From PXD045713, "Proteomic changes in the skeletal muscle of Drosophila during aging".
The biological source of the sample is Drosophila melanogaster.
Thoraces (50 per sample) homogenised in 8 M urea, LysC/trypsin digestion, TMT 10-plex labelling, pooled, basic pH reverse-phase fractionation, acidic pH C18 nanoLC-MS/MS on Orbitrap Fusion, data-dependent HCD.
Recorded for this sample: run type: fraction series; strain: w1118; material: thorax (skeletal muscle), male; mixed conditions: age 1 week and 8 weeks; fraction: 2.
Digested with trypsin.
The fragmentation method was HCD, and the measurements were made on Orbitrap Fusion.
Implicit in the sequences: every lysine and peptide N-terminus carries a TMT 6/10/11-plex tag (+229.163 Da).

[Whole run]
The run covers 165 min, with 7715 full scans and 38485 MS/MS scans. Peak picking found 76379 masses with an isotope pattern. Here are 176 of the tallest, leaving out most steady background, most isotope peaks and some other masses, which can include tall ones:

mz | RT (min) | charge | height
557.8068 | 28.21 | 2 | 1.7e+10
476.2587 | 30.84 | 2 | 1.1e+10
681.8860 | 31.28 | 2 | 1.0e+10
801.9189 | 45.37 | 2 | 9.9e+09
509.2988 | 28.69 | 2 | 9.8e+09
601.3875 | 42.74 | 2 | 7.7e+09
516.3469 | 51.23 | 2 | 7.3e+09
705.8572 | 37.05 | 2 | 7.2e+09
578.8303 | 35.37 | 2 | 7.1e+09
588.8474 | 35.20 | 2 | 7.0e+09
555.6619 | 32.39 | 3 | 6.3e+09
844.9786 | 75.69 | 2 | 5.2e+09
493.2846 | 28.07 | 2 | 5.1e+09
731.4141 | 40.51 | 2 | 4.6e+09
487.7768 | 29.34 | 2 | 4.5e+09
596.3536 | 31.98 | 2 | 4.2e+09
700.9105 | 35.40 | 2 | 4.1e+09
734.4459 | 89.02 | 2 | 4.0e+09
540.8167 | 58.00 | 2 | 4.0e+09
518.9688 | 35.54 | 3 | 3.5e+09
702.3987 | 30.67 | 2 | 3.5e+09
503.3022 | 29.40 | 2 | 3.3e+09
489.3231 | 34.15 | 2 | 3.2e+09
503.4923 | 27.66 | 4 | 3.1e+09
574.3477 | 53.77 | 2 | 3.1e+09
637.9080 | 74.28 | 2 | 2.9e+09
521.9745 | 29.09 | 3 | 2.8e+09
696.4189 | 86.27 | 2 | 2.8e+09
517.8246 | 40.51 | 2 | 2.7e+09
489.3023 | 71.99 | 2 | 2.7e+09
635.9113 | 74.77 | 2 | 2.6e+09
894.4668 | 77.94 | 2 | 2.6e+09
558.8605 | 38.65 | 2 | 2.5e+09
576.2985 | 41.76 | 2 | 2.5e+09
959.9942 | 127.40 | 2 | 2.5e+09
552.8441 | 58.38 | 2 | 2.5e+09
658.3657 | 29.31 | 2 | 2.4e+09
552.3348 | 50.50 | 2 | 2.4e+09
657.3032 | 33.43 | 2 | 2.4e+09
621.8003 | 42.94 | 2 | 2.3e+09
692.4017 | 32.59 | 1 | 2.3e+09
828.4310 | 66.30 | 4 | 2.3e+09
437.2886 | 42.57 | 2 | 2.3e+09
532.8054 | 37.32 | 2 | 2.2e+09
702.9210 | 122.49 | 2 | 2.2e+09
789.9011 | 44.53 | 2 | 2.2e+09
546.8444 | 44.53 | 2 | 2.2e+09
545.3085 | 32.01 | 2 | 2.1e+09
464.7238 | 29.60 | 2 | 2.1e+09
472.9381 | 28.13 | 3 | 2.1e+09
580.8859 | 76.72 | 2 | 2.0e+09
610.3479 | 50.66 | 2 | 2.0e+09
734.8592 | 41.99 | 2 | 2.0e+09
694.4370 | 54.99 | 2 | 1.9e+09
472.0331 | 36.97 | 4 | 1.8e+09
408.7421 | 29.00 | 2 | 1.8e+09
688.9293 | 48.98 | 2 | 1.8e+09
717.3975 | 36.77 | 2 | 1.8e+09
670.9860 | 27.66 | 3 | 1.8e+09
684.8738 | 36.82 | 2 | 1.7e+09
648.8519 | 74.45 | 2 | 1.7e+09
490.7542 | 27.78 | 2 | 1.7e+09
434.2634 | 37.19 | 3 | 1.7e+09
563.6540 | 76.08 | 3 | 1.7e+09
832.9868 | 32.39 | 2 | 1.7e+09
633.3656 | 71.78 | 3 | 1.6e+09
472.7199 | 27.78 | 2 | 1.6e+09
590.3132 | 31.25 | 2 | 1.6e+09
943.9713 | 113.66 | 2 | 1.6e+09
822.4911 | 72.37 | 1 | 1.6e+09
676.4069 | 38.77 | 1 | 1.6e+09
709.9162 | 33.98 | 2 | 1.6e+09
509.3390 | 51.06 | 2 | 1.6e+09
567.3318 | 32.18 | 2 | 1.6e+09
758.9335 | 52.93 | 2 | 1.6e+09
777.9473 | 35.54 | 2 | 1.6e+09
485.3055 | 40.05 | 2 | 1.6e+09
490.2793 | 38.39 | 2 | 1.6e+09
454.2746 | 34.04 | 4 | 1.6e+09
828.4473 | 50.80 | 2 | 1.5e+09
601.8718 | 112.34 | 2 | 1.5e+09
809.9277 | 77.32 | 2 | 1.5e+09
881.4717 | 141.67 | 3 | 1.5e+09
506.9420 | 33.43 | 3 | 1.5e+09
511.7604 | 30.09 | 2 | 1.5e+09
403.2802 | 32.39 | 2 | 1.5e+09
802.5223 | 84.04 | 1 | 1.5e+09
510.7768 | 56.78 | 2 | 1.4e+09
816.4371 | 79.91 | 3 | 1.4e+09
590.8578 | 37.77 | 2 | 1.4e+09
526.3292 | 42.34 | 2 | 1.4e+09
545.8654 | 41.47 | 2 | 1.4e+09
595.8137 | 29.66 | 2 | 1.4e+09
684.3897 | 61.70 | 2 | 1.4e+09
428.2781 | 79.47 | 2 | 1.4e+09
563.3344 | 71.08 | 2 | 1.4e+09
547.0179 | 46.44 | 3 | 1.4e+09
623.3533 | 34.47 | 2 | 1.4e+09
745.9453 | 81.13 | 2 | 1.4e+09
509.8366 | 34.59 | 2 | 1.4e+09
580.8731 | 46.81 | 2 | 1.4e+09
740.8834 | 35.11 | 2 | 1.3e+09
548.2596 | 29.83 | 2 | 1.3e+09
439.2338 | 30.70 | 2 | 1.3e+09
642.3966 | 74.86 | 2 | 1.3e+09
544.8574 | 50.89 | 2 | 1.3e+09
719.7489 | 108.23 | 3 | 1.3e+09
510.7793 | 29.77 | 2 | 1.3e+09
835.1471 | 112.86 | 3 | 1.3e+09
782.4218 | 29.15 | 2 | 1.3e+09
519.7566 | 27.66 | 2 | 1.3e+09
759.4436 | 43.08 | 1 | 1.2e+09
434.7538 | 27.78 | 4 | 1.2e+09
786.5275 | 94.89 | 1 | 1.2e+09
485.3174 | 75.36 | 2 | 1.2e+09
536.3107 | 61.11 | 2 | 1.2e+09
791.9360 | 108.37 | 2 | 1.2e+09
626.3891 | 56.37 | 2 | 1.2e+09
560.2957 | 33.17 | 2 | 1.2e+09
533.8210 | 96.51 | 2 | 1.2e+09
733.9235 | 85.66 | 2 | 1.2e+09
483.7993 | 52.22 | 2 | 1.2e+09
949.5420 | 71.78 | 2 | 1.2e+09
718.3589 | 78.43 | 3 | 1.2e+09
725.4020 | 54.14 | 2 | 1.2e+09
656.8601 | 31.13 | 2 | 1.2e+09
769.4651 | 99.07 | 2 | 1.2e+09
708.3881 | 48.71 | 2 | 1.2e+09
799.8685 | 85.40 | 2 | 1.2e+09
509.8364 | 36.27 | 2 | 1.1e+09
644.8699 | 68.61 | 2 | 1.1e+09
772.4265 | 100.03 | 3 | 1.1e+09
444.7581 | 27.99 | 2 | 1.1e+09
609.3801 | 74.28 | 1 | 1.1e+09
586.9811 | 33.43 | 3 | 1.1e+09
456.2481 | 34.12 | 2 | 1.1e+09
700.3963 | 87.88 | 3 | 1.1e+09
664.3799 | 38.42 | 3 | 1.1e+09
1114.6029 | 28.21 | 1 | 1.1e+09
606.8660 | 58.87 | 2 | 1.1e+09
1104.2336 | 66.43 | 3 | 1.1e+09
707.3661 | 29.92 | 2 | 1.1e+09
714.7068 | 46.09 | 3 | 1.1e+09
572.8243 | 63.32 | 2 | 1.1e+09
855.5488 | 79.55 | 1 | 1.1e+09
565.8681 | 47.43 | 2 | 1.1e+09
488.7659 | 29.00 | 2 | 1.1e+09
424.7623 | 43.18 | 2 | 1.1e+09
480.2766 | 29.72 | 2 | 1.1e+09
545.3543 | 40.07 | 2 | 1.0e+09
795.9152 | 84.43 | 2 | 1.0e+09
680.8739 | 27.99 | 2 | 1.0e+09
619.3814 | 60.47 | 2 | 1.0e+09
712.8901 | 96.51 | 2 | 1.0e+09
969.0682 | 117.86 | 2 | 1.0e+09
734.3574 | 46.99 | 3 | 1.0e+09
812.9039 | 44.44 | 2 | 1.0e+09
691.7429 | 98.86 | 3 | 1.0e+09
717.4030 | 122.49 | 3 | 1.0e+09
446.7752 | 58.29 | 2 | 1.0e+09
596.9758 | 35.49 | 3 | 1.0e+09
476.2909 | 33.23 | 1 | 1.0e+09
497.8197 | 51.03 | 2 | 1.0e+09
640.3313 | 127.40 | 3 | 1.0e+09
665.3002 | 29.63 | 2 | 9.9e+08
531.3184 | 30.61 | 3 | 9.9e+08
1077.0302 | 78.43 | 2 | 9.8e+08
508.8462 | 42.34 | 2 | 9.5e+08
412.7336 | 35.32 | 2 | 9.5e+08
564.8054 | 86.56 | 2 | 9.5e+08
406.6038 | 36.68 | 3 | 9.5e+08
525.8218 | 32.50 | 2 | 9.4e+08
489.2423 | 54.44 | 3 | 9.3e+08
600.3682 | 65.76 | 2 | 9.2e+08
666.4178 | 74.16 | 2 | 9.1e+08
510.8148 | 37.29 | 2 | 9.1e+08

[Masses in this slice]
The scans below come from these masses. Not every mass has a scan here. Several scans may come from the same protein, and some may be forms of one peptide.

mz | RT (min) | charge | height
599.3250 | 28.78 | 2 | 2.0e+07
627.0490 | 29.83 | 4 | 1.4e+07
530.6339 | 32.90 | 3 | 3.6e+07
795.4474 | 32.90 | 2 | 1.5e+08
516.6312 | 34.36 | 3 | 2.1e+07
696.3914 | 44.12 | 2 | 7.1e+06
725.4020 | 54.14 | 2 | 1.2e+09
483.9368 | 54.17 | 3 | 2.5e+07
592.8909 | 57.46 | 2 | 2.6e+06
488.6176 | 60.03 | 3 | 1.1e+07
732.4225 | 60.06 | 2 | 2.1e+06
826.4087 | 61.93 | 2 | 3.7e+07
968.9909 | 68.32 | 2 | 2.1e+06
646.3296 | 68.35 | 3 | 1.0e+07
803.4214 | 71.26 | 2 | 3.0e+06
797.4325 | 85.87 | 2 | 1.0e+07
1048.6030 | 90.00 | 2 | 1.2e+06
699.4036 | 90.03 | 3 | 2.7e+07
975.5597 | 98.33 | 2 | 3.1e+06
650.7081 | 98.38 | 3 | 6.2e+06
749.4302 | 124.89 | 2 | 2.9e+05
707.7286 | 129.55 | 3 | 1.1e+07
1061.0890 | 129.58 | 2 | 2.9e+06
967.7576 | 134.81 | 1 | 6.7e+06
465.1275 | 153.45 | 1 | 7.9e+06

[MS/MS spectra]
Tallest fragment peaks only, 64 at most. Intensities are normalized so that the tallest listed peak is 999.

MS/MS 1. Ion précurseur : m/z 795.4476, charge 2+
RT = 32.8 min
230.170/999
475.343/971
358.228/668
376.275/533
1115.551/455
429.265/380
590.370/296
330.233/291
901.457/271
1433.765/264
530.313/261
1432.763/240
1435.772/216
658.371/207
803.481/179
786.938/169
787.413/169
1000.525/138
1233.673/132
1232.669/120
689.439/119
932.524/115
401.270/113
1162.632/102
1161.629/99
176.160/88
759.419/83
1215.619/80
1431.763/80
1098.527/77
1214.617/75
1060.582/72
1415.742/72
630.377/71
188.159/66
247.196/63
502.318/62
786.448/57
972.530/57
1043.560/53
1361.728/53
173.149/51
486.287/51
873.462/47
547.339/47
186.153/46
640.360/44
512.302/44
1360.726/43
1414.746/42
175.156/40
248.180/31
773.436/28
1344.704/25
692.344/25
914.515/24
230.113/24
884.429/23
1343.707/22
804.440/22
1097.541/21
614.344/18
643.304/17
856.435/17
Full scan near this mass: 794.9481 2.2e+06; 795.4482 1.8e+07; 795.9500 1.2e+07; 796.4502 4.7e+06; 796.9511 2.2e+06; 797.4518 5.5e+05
Ranking:
  QATQENVDVK, 99%
Fragment ions:
376.275  y1 +K
475.343  y2 +V
590.370  y3 +D
689.439  y4 +V
803.481  y5 +N
932.524  y6 +E
1060.582  y7 +Q
1161.629  y8 +T
1232.669  y9 +A
358.228  b1 +Q
429.265  b2 +A
530.313  b3 +T
658.371  b4 +Q
787.413  b5 +E
901.457  b6 +N
1000.525  b7 +V
1115.551  b8 +D
1214.617  b9 +V
914.515  y6-H2O
1043.560  y7-NH3
512.302  b3-H2O
640.360  b4-H2O
884.429  b6-NH3
1097.541  b8-H2O
1098.527  b8-NH3
330.233  a1
401.270  a2
502.318  a3
630.377  a4
759.419  a5
873.462  a6
972.530  a7
786.448  p-H2O++
786.938  p-NH3++
230.113  int. TQ
230.170  tag ion
1162.632  y8 isotope
1215.619  b9 isotope
1233.673  y9 isotope

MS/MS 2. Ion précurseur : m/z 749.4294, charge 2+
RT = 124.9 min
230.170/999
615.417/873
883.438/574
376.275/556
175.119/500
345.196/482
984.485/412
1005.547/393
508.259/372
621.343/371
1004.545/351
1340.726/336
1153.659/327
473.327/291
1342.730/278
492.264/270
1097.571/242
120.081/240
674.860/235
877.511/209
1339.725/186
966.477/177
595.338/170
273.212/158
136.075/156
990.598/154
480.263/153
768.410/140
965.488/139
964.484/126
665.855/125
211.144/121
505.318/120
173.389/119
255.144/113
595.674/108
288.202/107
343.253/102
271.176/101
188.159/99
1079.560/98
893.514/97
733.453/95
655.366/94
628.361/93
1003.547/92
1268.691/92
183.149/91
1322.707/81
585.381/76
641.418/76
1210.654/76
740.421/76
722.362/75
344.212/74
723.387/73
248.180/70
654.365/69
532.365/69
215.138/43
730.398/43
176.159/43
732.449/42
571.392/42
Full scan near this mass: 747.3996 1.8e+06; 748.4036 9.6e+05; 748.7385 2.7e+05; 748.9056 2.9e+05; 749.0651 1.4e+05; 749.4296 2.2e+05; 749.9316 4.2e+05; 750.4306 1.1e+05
Ranking:
  DYIFDTLILR, 99%
Fragment ions:
175.119  y1 +R
288.202  y2 +L
615.417  y5 +TLI
877.511  y7 +FD
990.598  y8 +I
1153.659  y9 +Y
345.196  b1 +D
508.259  b2 +Y
621.343  b3 +I
768.410  b4 +F
883.438  b5 +D
984.485  b6 +T
1097.571  b7 +L
1210.654  b8 +I
271.176  y2-NH3
966.477  b6-H2O
1079.560  b7-H2O
480.263  a2
740.421  p-H2O++
215.138  int. TL
120.081  immonium F
136.075  immonium Y
230.170  tag ion

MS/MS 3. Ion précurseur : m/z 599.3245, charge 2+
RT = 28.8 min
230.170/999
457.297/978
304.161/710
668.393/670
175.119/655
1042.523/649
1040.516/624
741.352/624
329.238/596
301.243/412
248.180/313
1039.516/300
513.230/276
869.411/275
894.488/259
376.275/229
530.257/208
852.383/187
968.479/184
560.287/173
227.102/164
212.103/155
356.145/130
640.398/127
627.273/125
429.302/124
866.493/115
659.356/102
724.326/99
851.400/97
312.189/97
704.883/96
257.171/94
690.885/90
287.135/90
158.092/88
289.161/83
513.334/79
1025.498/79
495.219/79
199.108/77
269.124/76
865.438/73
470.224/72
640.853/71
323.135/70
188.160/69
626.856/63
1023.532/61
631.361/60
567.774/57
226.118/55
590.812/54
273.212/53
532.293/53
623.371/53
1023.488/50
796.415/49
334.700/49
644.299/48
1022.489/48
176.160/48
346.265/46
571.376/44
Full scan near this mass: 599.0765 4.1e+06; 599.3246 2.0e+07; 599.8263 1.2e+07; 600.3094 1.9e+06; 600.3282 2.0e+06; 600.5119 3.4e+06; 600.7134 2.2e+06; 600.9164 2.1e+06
Ranking:
  VQPNPEER, 99%
Fragment ions:
175.119  y1 +R
304.161  y2 +E
530.257  y4 +PE
644.299  y5 +N
741.352  y6 +P
869.411  y7 +Q
329.238  b1 +V
457.297  b2 +Q
668.393  b4 +PN
894.488  b6 +PE
1023.532  b7 +E
158.092  y1-NH3
287.135  y2-NH3
513.230  y4-NH3
627.273  y5-NH3
724.326  y6-NH3
851.400  y7-H2O
852.383  y7-NH3
301.243  a1
429.302  a2
640.398  a4
866.493  a6
590.812  p-NH3++
199.108  int. PE-CO
212.103  int. PN
226.118  int. QP
227.102  int. PE
356.145  int. PEE
230.170  tag ion

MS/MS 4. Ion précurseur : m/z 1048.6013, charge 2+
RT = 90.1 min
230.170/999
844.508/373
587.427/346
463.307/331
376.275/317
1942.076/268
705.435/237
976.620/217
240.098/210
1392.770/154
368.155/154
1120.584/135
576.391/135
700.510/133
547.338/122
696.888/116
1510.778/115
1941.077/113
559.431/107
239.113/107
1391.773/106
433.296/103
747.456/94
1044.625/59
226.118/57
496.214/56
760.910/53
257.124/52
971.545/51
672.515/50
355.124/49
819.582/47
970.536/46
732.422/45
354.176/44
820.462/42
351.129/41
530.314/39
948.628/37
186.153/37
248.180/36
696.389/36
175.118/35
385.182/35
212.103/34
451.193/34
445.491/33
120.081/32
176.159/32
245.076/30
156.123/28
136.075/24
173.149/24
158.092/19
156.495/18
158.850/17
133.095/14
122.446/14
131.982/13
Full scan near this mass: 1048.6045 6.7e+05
Ranking:
  KLFEGGWDEISK, 99%
Fragment ions:
376.275  y1 +K
463.307  y2 +S
576.391  y3 +I
705.435  y4 +E
820.462  y5 +D
1120.584  y8 +GGW
587.427  b1 +K
700.510  b2 +L
976.620  b4 +FE
1391.773  b8
696.389  b8++
760.910  b9++ +E
559.431  a1
672.515  a2
819.582  a3
948.628  a4
120.081  immonium F
230.170  tag ion
1392.770  b8 isotope

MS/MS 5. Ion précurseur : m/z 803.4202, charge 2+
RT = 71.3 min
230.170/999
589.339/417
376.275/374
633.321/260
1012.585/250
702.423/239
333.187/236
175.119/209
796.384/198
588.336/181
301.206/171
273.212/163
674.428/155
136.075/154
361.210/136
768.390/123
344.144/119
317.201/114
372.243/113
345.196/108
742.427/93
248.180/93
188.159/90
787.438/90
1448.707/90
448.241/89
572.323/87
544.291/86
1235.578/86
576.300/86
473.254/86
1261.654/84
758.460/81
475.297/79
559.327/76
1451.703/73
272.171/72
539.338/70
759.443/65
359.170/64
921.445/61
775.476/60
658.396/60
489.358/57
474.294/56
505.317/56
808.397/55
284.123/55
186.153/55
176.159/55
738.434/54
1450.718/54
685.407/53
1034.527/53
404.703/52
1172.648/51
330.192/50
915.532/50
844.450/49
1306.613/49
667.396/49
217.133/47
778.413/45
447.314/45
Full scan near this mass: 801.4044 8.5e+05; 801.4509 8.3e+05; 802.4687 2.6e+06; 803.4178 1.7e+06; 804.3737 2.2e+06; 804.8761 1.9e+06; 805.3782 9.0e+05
Ranking:
  DAGVLGLSSAAMER, 90%
Fragment ions:
175.119  y1 +R
921.445  y9
1034.527  y10 +L
1261.654  y13 +AGV
345.196  b1 +D
473.254  b3 +AG
572.323  b4 +V
685.407  b5 +L
742.427  b6 +G
667.396  b5-H2O
317.201  a1
230.170  tag ion

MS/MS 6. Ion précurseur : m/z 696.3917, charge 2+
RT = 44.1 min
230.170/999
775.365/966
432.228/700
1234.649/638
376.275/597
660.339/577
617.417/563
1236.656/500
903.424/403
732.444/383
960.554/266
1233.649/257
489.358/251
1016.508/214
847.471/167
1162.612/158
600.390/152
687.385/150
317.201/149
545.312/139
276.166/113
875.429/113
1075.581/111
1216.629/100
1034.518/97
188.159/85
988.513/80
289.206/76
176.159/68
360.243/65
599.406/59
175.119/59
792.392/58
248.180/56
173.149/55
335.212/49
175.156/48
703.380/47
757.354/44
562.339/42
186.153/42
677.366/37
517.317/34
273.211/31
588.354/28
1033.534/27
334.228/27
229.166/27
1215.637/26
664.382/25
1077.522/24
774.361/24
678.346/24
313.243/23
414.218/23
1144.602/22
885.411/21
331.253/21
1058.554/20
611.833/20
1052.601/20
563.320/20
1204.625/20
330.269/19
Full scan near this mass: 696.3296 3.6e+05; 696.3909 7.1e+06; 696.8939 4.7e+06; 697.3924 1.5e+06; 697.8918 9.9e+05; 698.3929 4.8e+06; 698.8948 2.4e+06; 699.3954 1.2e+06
Ranking:
  SDLDDQLK, 99%
Fragment ions:
376.275  y1 +K
489.358  y2 +L
617.417  y3 +Q
732.444  y4 +D
847.471  y5 +D
960.554  y6 +L
1075.581  y7 +D
317.201  b1 +S
432.228  b2 +D
545.312  b3 +L
660.339  b4 +D
775.365  b5 +D
903.424  b6 +Q
1016.508  b7 +L
599.406  y3-H2O
600.390  y3-NH3
1058.554  y7-NH3
414.218  b2-H2O
757.354  b5-H2O
885.411  b6-H2O
289.206  a1
517.317  a3
875.429  a6
988.513  a7
687.385  p-H2O++
230.170  tag ion

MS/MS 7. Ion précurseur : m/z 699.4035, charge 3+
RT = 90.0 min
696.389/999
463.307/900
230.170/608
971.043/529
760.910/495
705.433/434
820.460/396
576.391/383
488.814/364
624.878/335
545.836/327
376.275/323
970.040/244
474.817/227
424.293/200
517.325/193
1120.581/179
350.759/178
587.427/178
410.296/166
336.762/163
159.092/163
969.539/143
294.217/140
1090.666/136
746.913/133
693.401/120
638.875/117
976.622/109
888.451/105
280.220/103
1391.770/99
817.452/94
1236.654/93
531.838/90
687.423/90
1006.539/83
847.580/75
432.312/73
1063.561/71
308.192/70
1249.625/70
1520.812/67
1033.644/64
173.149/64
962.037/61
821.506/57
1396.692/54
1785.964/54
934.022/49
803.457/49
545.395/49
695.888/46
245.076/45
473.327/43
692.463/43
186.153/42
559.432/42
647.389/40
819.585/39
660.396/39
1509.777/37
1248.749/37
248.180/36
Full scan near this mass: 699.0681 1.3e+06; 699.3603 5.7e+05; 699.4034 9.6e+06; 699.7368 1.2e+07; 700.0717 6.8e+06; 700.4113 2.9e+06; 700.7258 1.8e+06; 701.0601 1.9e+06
The same neutral mass as scan 4, in a different charge state and at about the same time. The peaks in common include scan 4's b8++, b9++, y1, y2, y3, y4, y5 and y8.
Ranking:
  KLFEGGWDEISK, 99%
Fragment ions:
376.275  y1 +K
463.307  y2 +S
576.391  y3 +I
705.433  y4 +E
820.460  y5 +D
1006.539  y6 +W
1063.561  y7 +G
1120.581  y8 +G
1249.625  y9 +E
1396.692  y10 +F
1509.777  y11 +L
587.427  b1 +K
294.217  b1++
350.759  b2++ +L
847.580  b3 +F
424.293  b3++
976.622  b4 +E
488.814  b4++
1033.644  b5 +G
517.325  b5++
1090.666  b6 +G
545.836  b6++
638.875  b7++ +W
1391.770  b8 +D
696.389  b8++
1520.812  b9 +E
760.910  b9++
817.452  b10++ +I
687.423  y4-H2O
559.432  a1
819.585  a3
693.401  p-H2O+++
245.076  int. DE
159.092  immonium W
230.170  tag ion

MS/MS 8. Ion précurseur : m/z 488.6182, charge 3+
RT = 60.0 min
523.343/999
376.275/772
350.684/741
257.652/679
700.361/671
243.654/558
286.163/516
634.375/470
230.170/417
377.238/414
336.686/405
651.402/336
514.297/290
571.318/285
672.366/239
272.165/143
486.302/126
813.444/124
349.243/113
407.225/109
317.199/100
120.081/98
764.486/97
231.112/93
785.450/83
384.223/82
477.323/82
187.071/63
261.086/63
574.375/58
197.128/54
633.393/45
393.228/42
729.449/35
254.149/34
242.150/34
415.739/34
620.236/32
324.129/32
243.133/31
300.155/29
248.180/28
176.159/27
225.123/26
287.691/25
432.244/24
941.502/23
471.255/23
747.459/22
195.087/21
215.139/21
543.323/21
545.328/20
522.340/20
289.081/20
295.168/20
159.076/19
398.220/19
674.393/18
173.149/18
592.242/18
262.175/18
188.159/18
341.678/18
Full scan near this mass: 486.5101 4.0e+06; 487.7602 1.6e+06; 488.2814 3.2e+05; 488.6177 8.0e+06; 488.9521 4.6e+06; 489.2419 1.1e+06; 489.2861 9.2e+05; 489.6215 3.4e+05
Ranking:
  FHGELQFK, 99%
Fragment ions:
376.275  y1 +K
523.343  y2 +F
262.175  y2++
651.402  y3 +Q
764.486  y4 +L
377.238  b1 +F
514.297  b2 +H
257.652  b2++
571.318  b3 +G
286.163  b3++
700.361  b4 +E
350.684  b4++
813.444  b5 +L
407.225  b5++
941.502  b6 +Q
471.255  b6++
633.393  y3-H2O
634.375  y3-NH3
747.459  y4-NH3
341.678  b4-H2O++
398.220  b5-H2O++
349.243  a1
486.302  a2
543.323  a3
672.366  a4
785.450  a5
159.076  int. GE-CO
187.071  int. GE
195.087  int. HG
215.139  int. EL-CO
225.123  int. EL-H2O
242.150  int. LQ
243.133  int. EL
300.155  int. GEL
324.129  int. HGE
120.081  immonium F
230.170  tag ion

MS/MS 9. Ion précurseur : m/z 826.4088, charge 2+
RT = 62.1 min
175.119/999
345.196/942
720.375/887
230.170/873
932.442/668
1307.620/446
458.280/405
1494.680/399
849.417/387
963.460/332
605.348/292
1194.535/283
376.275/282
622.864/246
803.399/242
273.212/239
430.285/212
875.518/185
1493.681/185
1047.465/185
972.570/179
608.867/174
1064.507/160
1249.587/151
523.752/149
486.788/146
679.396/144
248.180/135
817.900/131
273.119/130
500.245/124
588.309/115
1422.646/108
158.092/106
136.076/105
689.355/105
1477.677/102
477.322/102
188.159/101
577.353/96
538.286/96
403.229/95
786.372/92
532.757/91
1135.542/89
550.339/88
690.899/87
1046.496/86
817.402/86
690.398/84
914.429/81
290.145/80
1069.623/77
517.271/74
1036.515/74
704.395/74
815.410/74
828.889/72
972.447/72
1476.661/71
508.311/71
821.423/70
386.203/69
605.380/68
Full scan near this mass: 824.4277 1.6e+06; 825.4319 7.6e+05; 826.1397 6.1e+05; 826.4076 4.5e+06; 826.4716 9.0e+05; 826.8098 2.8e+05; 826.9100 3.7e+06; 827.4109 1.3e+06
Ranking:
  DLFDENTANLDR, 99%
Fragment ions:
175.119  y1 +R
290.145  y2 +D
403.229  y3 +L
517.271  y4 +N
588.309  y5 +A
689.355  y6 +T
803.399  y7 +N
932.442  y8 +E
1047.465  y9 +D
1194.535  y10 +F
1307.620  y11 +L
345.196  b1 +D
458.280  b2 +L
605.348  b3 +F
720.375  b4 +D
849.417  b5 +E
963.460  b6 +N
1064.507  b7 +T
1135.542  b8 +A
1249.587  b9 +N
158.092  y1-NH3
273.119  y2-NH3
386.203  y3-NH3
500.245  y4-NH3
786.372  y7-NH3
914.429  y8-H2O
1046.496  b7-H2O
430.285  a2
577.353  a3
821.423  a5
1036.515  a7
817.402  p-H2O++
817.900  p-NH3++
230.170  tag ion

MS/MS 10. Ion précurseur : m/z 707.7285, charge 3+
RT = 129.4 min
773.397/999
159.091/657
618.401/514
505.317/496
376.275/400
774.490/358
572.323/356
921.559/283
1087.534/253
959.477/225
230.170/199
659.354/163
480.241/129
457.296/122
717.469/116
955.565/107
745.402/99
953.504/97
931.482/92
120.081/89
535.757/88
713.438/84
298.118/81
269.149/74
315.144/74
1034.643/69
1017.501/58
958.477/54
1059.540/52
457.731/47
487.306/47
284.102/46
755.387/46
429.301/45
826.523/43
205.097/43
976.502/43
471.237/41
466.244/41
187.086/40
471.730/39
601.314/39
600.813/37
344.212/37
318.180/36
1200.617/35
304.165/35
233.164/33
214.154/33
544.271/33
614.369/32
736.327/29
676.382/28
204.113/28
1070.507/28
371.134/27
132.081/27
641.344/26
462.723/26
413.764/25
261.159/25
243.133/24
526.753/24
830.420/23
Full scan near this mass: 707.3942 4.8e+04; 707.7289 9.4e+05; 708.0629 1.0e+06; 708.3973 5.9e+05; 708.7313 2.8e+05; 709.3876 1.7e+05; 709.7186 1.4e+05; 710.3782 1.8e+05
Ranking:
  GGIDSNWQIFGVLEK, 99%
Fragment ions:
376.275  y1 +K
505.317  y2 +E
618.401  y3 +L
717.469  y4 +V
774.490  y5 +G
921.559  y6 +F
1034.643  y7 +I
344.212  b2 +GG
457.296  b3 +I
572.323  b4 +D
659.354  b5 +S
773.397  b6 +N
959.477  b7 +W
1087.534  b8 +Q
1200.617  b9 +I
487.306  y2-H2O
641.344  b5-H2O
755.387  b6-H2O
1070.507  b8-NH3
429.301  a3
745.402  a6
931.482  a7
1059.540  a8
205.097  int. FG
233.164  int. IF-CO
243.133  int. LE
261.159  int. IF
304.165  int. FGV
315.144  int. WQ
318.180  int. IFG
120.081  immonium F
159.091  immonium W
230.170  tag ion

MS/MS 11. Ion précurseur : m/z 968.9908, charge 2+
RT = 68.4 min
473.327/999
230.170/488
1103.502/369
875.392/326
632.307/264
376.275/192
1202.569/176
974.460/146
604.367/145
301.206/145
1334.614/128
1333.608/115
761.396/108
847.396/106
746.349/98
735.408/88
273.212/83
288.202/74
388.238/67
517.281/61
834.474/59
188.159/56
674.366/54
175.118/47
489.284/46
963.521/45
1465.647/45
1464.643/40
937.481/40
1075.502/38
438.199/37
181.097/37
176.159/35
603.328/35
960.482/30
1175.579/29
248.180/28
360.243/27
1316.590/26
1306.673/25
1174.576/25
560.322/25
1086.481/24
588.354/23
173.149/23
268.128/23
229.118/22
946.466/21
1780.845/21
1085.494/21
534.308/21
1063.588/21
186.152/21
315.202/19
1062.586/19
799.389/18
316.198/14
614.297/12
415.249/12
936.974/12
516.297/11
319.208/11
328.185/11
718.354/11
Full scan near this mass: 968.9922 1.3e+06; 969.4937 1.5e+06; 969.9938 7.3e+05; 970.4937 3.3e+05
Ranking:
  ASEDNEVEVMMPK, 99%
Fragment ions:
376.275  y1 +K
473.327  y2 +P
604.367  y3 +M
735.408  y4 +M
834.474  y5 +V
963.521  y6 +E
1062.586  y7 +V
301.206  b1 +A
388.238  b2 +S
517.281  b3 +E
632.307  b4 +D
746.349  b5 +N
875.392  b6 +E
974.460  b7 +V
1103.502  b8 +E
1202.569  b9 +V
1333.608  b10 +M
1464.643  b11 +M
614.297  b4-H2O
1085.494  b8-H2O
1086.481  b8-NH3
1316.590  b10-NH3
273.212  a1
360.243  a2
489.284  a3
718.354  a5
847.396  a6
946.466  a7
1075.502  a8
1174.576  a9
960.482  p-NH3++
229.118  int. EV
328.185  int. VEV
230.170  tag ion
1063.588  y7 isotope
1175.579  a9 isotope
1334.614  b10 isotope
1465.647  b11 isotope

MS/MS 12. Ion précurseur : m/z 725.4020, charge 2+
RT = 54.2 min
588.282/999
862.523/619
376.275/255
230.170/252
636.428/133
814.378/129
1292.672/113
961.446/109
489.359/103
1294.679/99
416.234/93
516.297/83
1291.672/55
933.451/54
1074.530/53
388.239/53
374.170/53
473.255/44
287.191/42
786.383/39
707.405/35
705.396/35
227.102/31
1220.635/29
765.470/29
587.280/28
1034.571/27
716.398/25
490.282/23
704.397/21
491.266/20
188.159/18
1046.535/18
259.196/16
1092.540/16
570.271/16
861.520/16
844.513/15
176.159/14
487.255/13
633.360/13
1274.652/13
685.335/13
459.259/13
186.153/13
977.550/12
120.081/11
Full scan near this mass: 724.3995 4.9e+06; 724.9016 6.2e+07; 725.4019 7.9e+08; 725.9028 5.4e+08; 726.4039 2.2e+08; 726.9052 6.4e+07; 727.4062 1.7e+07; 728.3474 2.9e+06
Ranking:
  GEGDPEFIK, 99%
Fragment ions:
376.275  y1 +K
489.359  y2 +I
636.428  y3 +F
765.470  y4 +E
862.523  y5 +P
977.550  y6 +D
1034.571  y7 +G
287.191  b1 +G
416.234  b2 +E
473.255  b3 +G
588.282  b4 +D
685.335  b5 +P
814.378  b6 +E
961.446  b7 +F
1074.530  b8 +I
844.513  y5-H2O
570.271  b4-H2O
259.196  a1
388.239  a2
786.383  a6
933.451  a7
1046.535  a8
716.398  p-H2O++
227.102  int. PE
374.170  int. PEF
487.255  int. PEFI
120.081  immonium F
230.170  tag ion

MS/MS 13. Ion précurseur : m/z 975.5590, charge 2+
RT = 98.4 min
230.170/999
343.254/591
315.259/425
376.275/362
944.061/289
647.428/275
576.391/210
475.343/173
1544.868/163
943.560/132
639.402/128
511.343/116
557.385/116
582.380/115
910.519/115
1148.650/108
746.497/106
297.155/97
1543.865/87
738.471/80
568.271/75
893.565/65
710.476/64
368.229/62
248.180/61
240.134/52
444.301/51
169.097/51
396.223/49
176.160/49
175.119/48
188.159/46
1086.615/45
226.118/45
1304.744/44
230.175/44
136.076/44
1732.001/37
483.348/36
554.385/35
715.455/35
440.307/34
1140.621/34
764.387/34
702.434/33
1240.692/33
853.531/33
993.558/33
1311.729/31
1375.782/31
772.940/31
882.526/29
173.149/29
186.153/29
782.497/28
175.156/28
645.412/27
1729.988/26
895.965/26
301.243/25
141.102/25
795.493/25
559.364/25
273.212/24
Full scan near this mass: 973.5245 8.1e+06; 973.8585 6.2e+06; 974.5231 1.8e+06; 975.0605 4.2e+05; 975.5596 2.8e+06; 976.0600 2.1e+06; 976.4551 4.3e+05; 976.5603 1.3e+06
Ranking:
  LPAAGVGDM(+15.99)FVATVK, 99%
Fragment ions:
376.275  y1 +K
475.343  y2 +V
576.391  y3 +T
647.428  y4 +A
746.497  y5 +V
893.565  y6 +F
343.254  b1 +L
440.307  b2 +P
511.343  b3 +A
582.380  b4 +A
639.402  b5 +G
738.471  b6 +V
795.493  b7 +G
910.519  b8 +D
559.364  y3-NH3
1148.650  y9-CH4SO
1304.744  y11-CH4SO
1375.782  y12-CH4SO
1543.865  y14-CH4SO
993.558  b9-CH4SO
1140.621  b10-CH4SO
315.259  a1
483.348  a3
554.385  a4
710.476  a6
882.526  a8
943.560  p-CH4SO++
141.102  int. PA-CO
169.097  int. PA
240.134  int. PAA
297.155  int. PAAG
396.223  int. PAAGV
230.170  tag ion
944.061  p-CH4SO++ isotope

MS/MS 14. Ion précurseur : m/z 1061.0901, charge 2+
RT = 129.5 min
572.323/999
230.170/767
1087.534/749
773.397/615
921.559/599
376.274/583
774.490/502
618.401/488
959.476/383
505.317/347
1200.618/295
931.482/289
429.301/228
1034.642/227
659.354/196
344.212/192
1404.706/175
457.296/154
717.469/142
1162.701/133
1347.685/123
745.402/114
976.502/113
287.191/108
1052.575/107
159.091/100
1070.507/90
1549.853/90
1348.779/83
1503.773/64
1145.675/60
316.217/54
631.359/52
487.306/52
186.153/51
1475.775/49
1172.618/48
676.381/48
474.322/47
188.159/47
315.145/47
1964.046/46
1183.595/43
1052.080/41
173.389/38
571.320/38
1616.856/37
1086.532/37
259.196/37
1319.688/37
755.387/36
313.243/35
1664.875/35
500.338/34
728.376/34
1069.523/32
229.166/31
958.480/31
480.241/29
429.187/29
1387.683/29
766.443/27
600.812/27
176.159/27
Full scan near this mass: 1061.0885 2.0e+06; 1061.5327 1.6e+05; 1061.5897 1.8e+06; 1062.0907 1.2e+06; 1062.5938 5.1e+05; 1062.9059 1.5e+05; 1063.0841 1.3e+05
The same neutral mass as scan 10, in a different charge state and at about the same time. Recurring here: that scan's b9, y1, y2, y3, y4, y5, y6 and y7.
Ranking:
  GGIDSNWQIFGVLEK, 99%
Fragment ions:
376.274  y1 +K
505.317  y2 +E
618.401  y3 +L
717.469  y4 +V
774.490  y5 +G
921.559  y6 +F
1034.642  y7 +I
1162.701  y8 +Q
1348.779  y9 +W
1549.853  y11 +SN
1664.875  y12 +D
287.191  b1 +G
344.212  b2 +G
457.296  b3 +I
572.323  b4 +D
659.354  b5 +S
773.397  b6 +N
959.476  b7 +W
1087.534  b8 +Q
1200.618  b9 +I
1347.685  b10 +F
1404.706  b11 +G
1503.773  b12 +V
1616.856  b13 +L
487.306  y2-H2O
1145.675  y8-NH3
755.387  b6-H2O
1069.523  b8-H2O
1070.507  b8-NH3
1183.595  b9-NH3
1387.683  b11-NH3
259.196  a1
316.217  a2
429.301  a3
631.359  a5
745.402  a6
931.482  a7
1172.618  a9
1319.688  a10
1475.775  a12
1052.080  p-H2O++
1052.575  p-NH3++
315.145  int. WQ
429.187  int. NWQ
159.091  immonium W
230.170  tag ion

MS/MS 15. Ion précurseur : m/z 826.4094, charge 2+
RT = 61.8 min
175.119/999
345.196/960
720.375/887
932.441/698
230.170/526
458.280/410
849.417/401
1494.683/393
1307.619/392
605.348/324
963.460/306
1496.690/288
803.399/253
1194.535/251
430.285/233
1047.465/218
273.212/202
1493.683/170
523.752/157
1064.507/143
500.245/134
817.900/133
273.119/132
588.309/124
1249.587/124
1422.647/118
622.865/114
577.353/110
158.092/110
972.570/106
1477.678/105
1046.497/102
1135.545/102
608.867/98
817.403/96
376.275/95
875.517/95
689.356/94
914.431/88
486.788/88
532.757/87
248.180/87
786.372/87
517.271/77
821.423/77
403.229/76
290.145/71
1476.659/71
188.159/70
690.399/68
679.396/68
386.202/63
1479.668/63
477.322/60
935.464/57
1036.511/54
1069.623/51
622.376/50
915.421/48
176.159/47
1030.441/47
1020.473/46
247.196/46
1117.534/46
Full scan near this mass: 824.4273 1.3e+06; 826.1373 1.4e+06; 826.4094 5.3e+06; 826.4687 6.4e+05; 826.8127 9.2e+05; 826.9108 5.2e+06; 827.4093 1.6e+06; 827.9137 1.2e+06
Same precursor as scan 9 and at about the same time. Shared peaks include scan 9's y4, y5, y6, y7, y8, y9, y10 and y11.
Ranking:
  DLFDENTANLDR, 99%
Fragment ions:
175.119  y1 +R
290.145  y2 +D
403.229  y3 +L
517.271  y4 +N
588.309  y5 +A
689.356  y6 +T
803.399  y7 +N
932.441  y8 +E
1047.465  y9 +D
1194.535  y10 +F
1307.619  y11 +L
345.196  b1 +D
458.280  b2 +L
605.348  b3 +F
720.375  b4 +D
849.417  b5 +E
963.460  b6 +N
1064.507  b7 +T
1135.545  b8 +A
1249.587  b9 +N
158.092  y1-NH3
273.119  y2-NH3
386.202  y3-NH3
500.245  y4-NH3
786.372  y7-NH3
914.431  y8-H2O
915.421  y8-NH3
1030.441  y9-NH3
1046.497  b7-H2O
1117.534  b8-H2O
430.285  a2
577.353  a3
821.423  a5
935.464  a6
1036.511  a7
817.403  p-H2O++
817.900  p-NH3++
230.170  tag ion

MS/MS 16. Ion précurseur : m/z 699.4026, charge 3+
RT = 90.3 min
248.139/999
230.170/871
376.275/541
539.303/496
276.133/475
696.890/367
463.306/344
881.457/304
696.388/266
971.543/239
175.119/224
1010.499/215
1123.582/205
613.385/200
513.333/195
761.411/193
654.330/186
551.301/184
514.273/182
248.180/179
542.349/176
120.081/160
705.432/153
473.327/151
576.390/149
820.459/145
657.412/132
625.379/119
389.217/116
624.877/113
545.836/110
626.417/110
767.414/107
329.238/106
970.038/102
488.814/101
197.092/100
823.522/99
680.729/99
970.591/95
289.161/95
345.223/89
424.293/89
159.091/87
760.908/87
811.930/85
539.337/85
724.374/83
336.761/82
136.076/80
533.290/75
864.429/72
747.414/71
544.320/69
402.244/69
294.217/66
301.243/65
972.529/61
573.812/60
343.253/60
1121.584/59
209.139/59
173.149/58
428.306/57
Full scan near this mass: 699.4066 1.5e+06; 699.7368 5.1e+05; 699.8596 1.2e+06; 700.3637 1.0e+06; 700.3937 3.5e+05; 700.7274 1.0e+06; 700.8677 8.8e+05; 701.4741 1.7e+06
The same neutral mass as scan 4, at another charge and at about the same time. The peaks in common include scan 4's b8++, b9++, y1, y2, y3, y4 and y5.
Ranking:
  KLFEGGWDEISK, 99%
Fragment ions:
376.275  y1 +K
463.306  y2 +S
576.390  y3 +I
705.432  y4 +E
820.459  y5 +D
294.217  b1++ +K
424.293  b3++ +LF
488.814  b4++ +E
545.836  b6++ +GG
696.388  b8++ +WD
760.908  b9++ +E
120.081  immonium F
159.091  immonium W
230.170  tag ion
696.890  b8++ isotope

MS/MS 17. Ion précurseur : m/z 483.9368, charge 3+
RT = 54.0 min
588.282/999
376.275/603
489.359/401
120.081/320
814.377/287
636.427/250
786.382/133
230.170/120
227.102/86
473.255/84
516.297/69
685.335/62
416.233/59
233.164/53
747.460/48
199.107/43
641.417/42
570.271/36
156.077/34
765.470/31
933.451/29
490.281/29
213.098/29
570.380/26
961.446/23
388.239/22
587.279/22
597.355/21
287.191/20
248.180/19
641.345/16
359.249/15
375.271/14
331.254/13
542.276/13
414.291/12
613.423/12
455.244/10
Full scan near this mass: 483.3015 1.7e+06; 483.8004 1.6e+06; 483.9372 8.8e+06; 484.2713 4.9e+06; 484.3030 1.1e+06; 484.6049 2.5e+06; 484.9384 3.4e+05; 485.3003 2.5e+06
Same neutral mass as scan 12, in a different charge state and at about the same time. The peaks in common include that scan's b4, b5, b6, b7, y1, y2, y3 and y4.
Ranking:
  GEGDPEFIK, 99%
Fragment ions:
376.275  y1 +K
489.359  y2 +I
636.427  y3 +F
765.470  y4 +E
287.191  b1 +G
416.233  b2 +E
473.255  b3 +G
588.282  b4 +D
685.335  b5 +P
814.377  b6 +E
961.446  b7 +F
359.249  y1-NH3
747.460  y4-H2O
455.244  b3-H2O
570.271  b4-H2O
388.239  a2
786.382  a6
933.451  a7
199.107  int. PE-CO
227.102  int. PE
120.081  immonium F
230.170  tag ion

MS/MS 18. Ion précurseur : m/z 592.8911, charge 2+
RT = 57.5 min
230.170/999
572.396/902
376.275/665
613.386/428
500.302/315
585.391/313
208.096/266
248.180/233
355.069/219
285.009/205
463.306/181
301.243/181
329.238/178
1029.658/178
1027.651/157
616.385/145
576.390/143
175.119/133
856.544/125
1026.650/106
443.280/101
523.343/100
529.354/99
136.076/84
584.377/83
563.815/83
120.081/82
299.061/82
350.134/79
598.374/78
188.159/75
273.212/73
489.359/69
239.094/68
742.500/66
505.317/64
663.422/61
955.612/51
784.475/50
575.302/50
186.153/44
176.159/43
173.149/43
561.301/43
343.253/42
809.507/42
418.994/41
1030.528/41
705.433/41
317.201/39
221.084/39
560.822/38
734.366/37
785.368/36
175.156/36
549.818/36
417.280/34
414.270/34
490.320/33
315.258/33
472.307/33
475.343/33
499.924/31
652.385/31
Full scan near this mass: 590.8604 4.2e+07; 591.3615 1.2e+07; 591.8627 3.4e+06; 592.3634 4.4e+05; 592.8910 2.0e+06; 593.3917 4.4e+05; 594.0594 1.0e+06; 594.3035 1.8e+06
Ranking:
  VNGIPVK, 99%
Fragment ions:
376.275  y1 +K
475.343  y2 +V
572.396  y3 +P
742.500  y5 +GI
856.544  y6 +N
329.238  b1 +V
443.280  b2 +N
500.302  b3 +G
613.386  b4 +I
809.507  b6 +PV
301.243  a1
472.307  a3
585.391  a4
584.377  p-NH3++
230.170  tag ion

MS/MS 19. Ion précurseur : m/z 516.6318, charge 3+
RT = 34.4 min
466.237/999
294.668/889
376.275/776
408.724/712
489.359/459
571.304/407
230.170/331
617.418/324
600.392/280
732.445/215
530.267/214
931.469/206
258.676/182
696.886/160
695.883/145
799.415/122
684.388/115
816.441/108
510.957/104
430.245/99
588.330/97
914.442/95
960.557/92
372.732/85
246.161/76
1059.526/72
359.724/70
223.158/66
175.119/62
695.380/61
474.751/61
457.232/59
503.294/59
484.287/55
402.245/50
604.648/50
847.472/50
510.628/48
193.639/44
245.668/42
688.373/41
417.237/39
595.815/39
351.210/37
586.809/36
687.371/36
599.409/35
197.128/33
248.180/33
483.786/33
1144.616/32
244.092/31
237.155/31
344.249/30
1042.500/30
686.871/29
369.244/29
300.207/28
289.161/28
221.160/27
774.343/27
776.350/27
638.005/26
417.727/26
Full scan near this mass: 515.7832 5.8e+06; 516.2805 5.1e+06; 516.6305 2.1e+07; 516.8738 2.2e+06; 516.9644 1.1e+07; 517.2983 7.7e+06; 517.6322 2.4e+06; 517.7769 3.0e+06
Relative to scan 6, the neutral mass is about 156.10 Da heavier. The peaks in common include that scan's y1, y2, y3, y4, y5 and y6. Moved by the same mass: scan 6's b2 to 588.330 (b3 here), b4 to 816.441 (b5 here), b5 to 931.469 (b6 here), b6 to 1059.526 (b7 here).
Ranking:
  RSDLDDQLK, 99%
Fragment ions:
376.275  y1 +K
489.359  y2 +L
617.418  y3 +Q
732.445  y4 +D
847.472  y5 +D
960.557  y6 +L
193.639  b1++ +R
237.155  b2++ +S
588.330  b3 +D
294.668  b3++
351.210  b4++ +L
816.441  b5 +D
408.724  b5++
931.469  b6 +D
466.237  b6++
1059.526  b7 +Q
530.267  b7++
586.809  b8++ +L
599.409  y3-H2O
600.392  y3-NH3
571.304  b3-NH3
684.388  b4-NH3
799.415  b5-NH3
914.442  b6-NH3
457.232  b6-H2O++
1042.500  b7-NH3
510.628  p-H2O+++
510.957  p-NH3+++
244.092  int. DQ
230.170  tag ion

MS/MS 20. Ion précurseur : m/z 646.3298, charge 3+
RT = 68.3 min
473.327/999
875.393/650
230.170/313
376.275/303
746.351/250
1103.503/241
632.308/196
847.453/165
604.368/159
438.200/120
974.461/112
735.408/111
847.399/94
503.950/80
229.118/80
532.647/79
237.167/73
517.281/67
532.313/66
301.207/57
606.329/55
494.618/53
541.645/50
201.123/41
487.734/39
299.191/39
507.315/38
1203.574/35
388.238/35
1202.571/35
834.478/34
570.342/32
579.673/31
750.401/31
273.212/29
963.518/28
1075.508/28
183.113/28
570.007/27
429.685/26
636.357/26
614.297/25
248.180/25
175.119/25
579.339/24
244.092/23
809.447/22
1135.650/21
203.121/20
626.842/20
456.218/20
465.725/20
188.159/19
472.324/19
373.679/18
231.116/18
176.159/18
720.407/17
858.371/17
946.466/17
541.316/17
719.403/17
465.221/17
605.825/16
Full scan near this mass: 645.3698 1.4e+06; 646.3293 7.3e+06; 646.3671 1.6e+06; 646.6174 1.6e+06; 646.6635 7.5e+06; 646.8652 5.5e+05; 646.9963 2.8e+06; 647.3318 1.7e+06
The same neutral mass as scan 11, at another charge and at about the same time. Recurring here: that scan's b8, b9, y1, y2, y3, y4, y5 and y6.
Ranking:
  ASEDNEVEVMMPK, 99%
Fragment ions:
376.275  y1 +K
473.327  y2 +P
237.167  y2++
604.368  y3 +M
735.408  y4 +M
834.478  y5 +V
963.518  y6 +E
301.207  b1 +A
388.238  b2 +S
517.281  b3 +E
632.308  b4 +D
746.351  b5 +N
875.393  b6 +E
974.461  b7 +V
1103.503  b8 +E
1202.571  b9 +V
614.297  b4-H2O
858.371  b6-NH3
273.212  a1
847.399  a6
946.466  a7
1075.508  a8
201.123  int. EV-CO
203.121  int. VM-CO
229.118  int. EV
231.116  int. VM
244.092  int. NE
230.170  tag ion
1203.574  b9 isotope

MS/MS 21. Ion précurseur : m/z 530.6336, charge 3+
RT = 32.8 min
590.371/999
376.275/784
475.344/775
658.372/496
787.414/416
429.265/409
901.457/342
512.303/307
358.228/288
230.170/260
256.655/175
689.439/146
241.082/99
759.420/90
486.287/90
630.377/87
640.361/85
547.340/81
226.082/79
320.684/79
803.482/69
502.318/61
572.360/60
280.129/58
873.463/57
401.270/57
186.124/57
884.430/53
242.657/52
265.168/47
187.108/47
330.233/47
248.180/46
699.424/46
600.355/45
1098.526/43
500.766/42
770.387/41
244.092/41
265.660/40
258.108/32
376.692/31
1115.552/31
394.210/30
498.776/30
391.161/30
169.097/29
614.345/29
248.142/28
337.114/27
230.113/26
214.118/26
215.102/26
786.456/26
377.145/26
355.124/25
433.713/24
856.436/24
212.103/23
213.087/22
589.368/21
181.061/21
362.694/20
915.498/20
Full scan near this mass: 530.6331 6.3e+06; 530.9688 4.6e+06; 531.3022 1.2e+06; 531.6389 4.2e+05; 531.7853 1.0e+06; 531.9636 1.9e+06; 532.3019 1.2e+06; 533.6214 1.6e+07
The same neutral mass as scan 1, in a different charge state and at about the same time. Shared peaks include that scan's b5, b6, b8, y1, y2, y3, y4 and y5.
Ranking:
  QATQENVDVK, 99%
Fragment ions:
376.275  y1 +K
475.344  y2 +V
590.371  y3 +D
689.439  y4 +V
803.482  y5 +N
358.228  b1 +Q
429.265  b2 +A
658.372  b4 +TQ
787.414  b5 +E
901.457  b6 +N
1115.552  b8 +VD
572.360  y3-H2O
786.456  y5-NH3
915.498  y6-NH3
512.303  b3-H2O
640.361  b4-H2O
770.387  b5-NH3
884.430  b6-NH3
1098.526  b8-NH3
330.233  a1
401.270  a2
502.318  a3
630.377  a4
759.420  a5
873.463  a6
186.124  int. NV-CO
187.108  int. VD-CO
212.103  int. TQ-H2O
214.118  int. NV
215.102  int. VD
226.082  int. EN-H2O
230.113  int. TQ
244.092  int. EN
258.108  int. QE
230.170  tag ion

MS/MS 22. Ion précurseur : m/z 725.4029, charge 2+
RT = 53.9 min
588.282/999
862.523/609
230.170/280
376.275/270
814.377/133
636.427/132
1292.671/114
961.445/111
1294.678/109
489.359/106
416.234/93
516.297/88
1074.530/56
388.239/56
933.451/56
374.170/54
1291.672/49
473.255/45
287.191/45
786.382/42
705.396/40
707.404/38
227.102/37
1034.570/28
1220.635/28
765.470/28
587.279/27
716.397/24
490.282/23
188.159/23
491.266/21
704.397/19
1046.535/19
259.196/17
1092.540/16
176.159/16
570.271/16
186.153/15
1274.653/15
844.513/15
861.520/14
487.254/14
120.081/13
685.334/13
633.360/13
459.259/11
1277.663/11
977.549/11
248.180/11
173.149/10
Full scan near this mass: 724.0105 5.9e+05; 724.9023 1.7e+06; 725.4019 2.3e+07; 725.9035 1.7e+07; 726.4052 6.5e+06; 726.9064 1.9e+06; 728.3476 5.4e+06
Same precursor as scan 12 and at about the same time. Shared peaks include that scan's b8, y1, y2, y3, y4, y5, y6 and y7.
Ranking:
  GEGDPEFIK, 99%
Fragment ions:
376.275  y1 +K
489.359  y2 +I
636.427  y3 +F
765.470  y4 +E
862.523  y5 +P
977.549  y6 +D
1034.570  y7 +G
287.191  b1 +G
416.234  b2 +E
473.255  b3 +G
588.282  b4 +D
685.334  b5 +P
814.377  b6 +E
961.445  b7 +F
1074.530  b8 +I
844.513  y5-H2O
570.271  b4-H2O
259.196  a1
388.239  a2
786.382  a6
933.451  a7
1046.535  a8
716.397  p-H2O++
227.102  int. PE
374.170  int. PEF
487.254  int. PEFI
120.081  immonium F
230.170  tag ion

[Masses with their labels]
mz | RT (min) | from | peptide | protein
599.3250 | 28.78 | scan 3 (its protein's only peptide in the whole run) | VQPNPEER | osa (rests on one peptide)
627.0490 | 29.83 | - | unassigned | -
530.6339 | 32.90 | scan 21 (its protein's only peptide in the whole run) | QATQENVDVK | CC4 (rests on one peptide)
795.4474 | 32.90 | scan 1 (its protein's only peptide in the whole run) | QATQENVDVK | CC4 (rests on one peptide)
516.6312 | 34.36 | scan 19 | RSDLDDQLK | up
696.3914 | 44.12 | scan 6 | SDLDDQLK | up
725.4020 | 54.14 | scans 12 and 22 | GEGDPEFIK | up
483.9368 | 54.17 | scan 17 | GEGDPEFIK | up
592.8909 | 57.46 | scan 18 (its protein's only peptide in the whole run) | VNGIPVK | rngo (rests on one peptide)
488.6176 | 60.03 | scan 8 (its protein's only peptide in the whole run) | FHGELQFK | Arp10 (rests on one peptide)
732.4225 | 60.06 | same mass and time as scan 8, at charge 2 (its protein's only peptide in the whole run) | FHGELQFK | Arp10 (rests on one peptide)
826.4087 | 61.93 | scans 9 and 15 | DLFDENTANLDR | Spn77Ba
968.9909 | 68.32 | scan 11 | ASEDNEVEVMMPK | Spn77Ba
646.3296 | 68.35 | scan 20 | ASEDNEVEVMMPK | Spn77Ba
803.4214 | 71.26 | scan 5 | DAGVLGLSSAAMER | up
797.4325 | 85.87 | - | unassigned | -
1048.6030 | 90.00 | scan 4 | KLFEGGWDEISK | up
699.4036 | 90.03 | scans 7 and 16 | KLFEGGWDEISK | up
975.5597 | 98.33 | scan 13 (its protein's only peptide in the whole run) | LPAAGVGDM(+15.99)FVATVK | RpL23 (rests on one peptide)
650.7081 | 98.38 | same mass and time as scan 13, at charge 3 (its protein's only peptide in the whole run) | LPAAGVGDM(+15.99)FVATVK | RpL23 (rests on one peptide)
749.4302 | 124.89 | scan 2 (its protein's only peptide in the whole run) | DYIFDTLILR | Rrp6 (rests on one peptide)
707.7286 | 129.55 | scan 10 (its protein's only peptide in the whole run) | GGIDSNWQIFGVLEK | Tom40 (rests on one peptide)
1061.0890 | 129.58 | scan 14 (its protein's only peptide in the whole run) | GGIDSNWQIFGVLEK | Tom40 (rests on one peptide)
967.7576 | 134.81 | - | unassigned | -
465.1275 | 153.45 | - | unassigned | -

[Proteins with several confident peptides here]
- Scans 4, 5, 6, 7, 12, 16, 17, 19 and 22: 5 peptides of Troponin T, skeletal muscle (up, P19351). These scans cover residues 32-40, 46-54, 152-165 and 282-293 of its 397 residues.
- Scans 9, 11, 15 and 20: 2 peptides of Serine protease inhibitor 77Ba (Spn77Ba, Q0E8C8). These scans cover residues 335-347 and 367-378 of its 450 residues.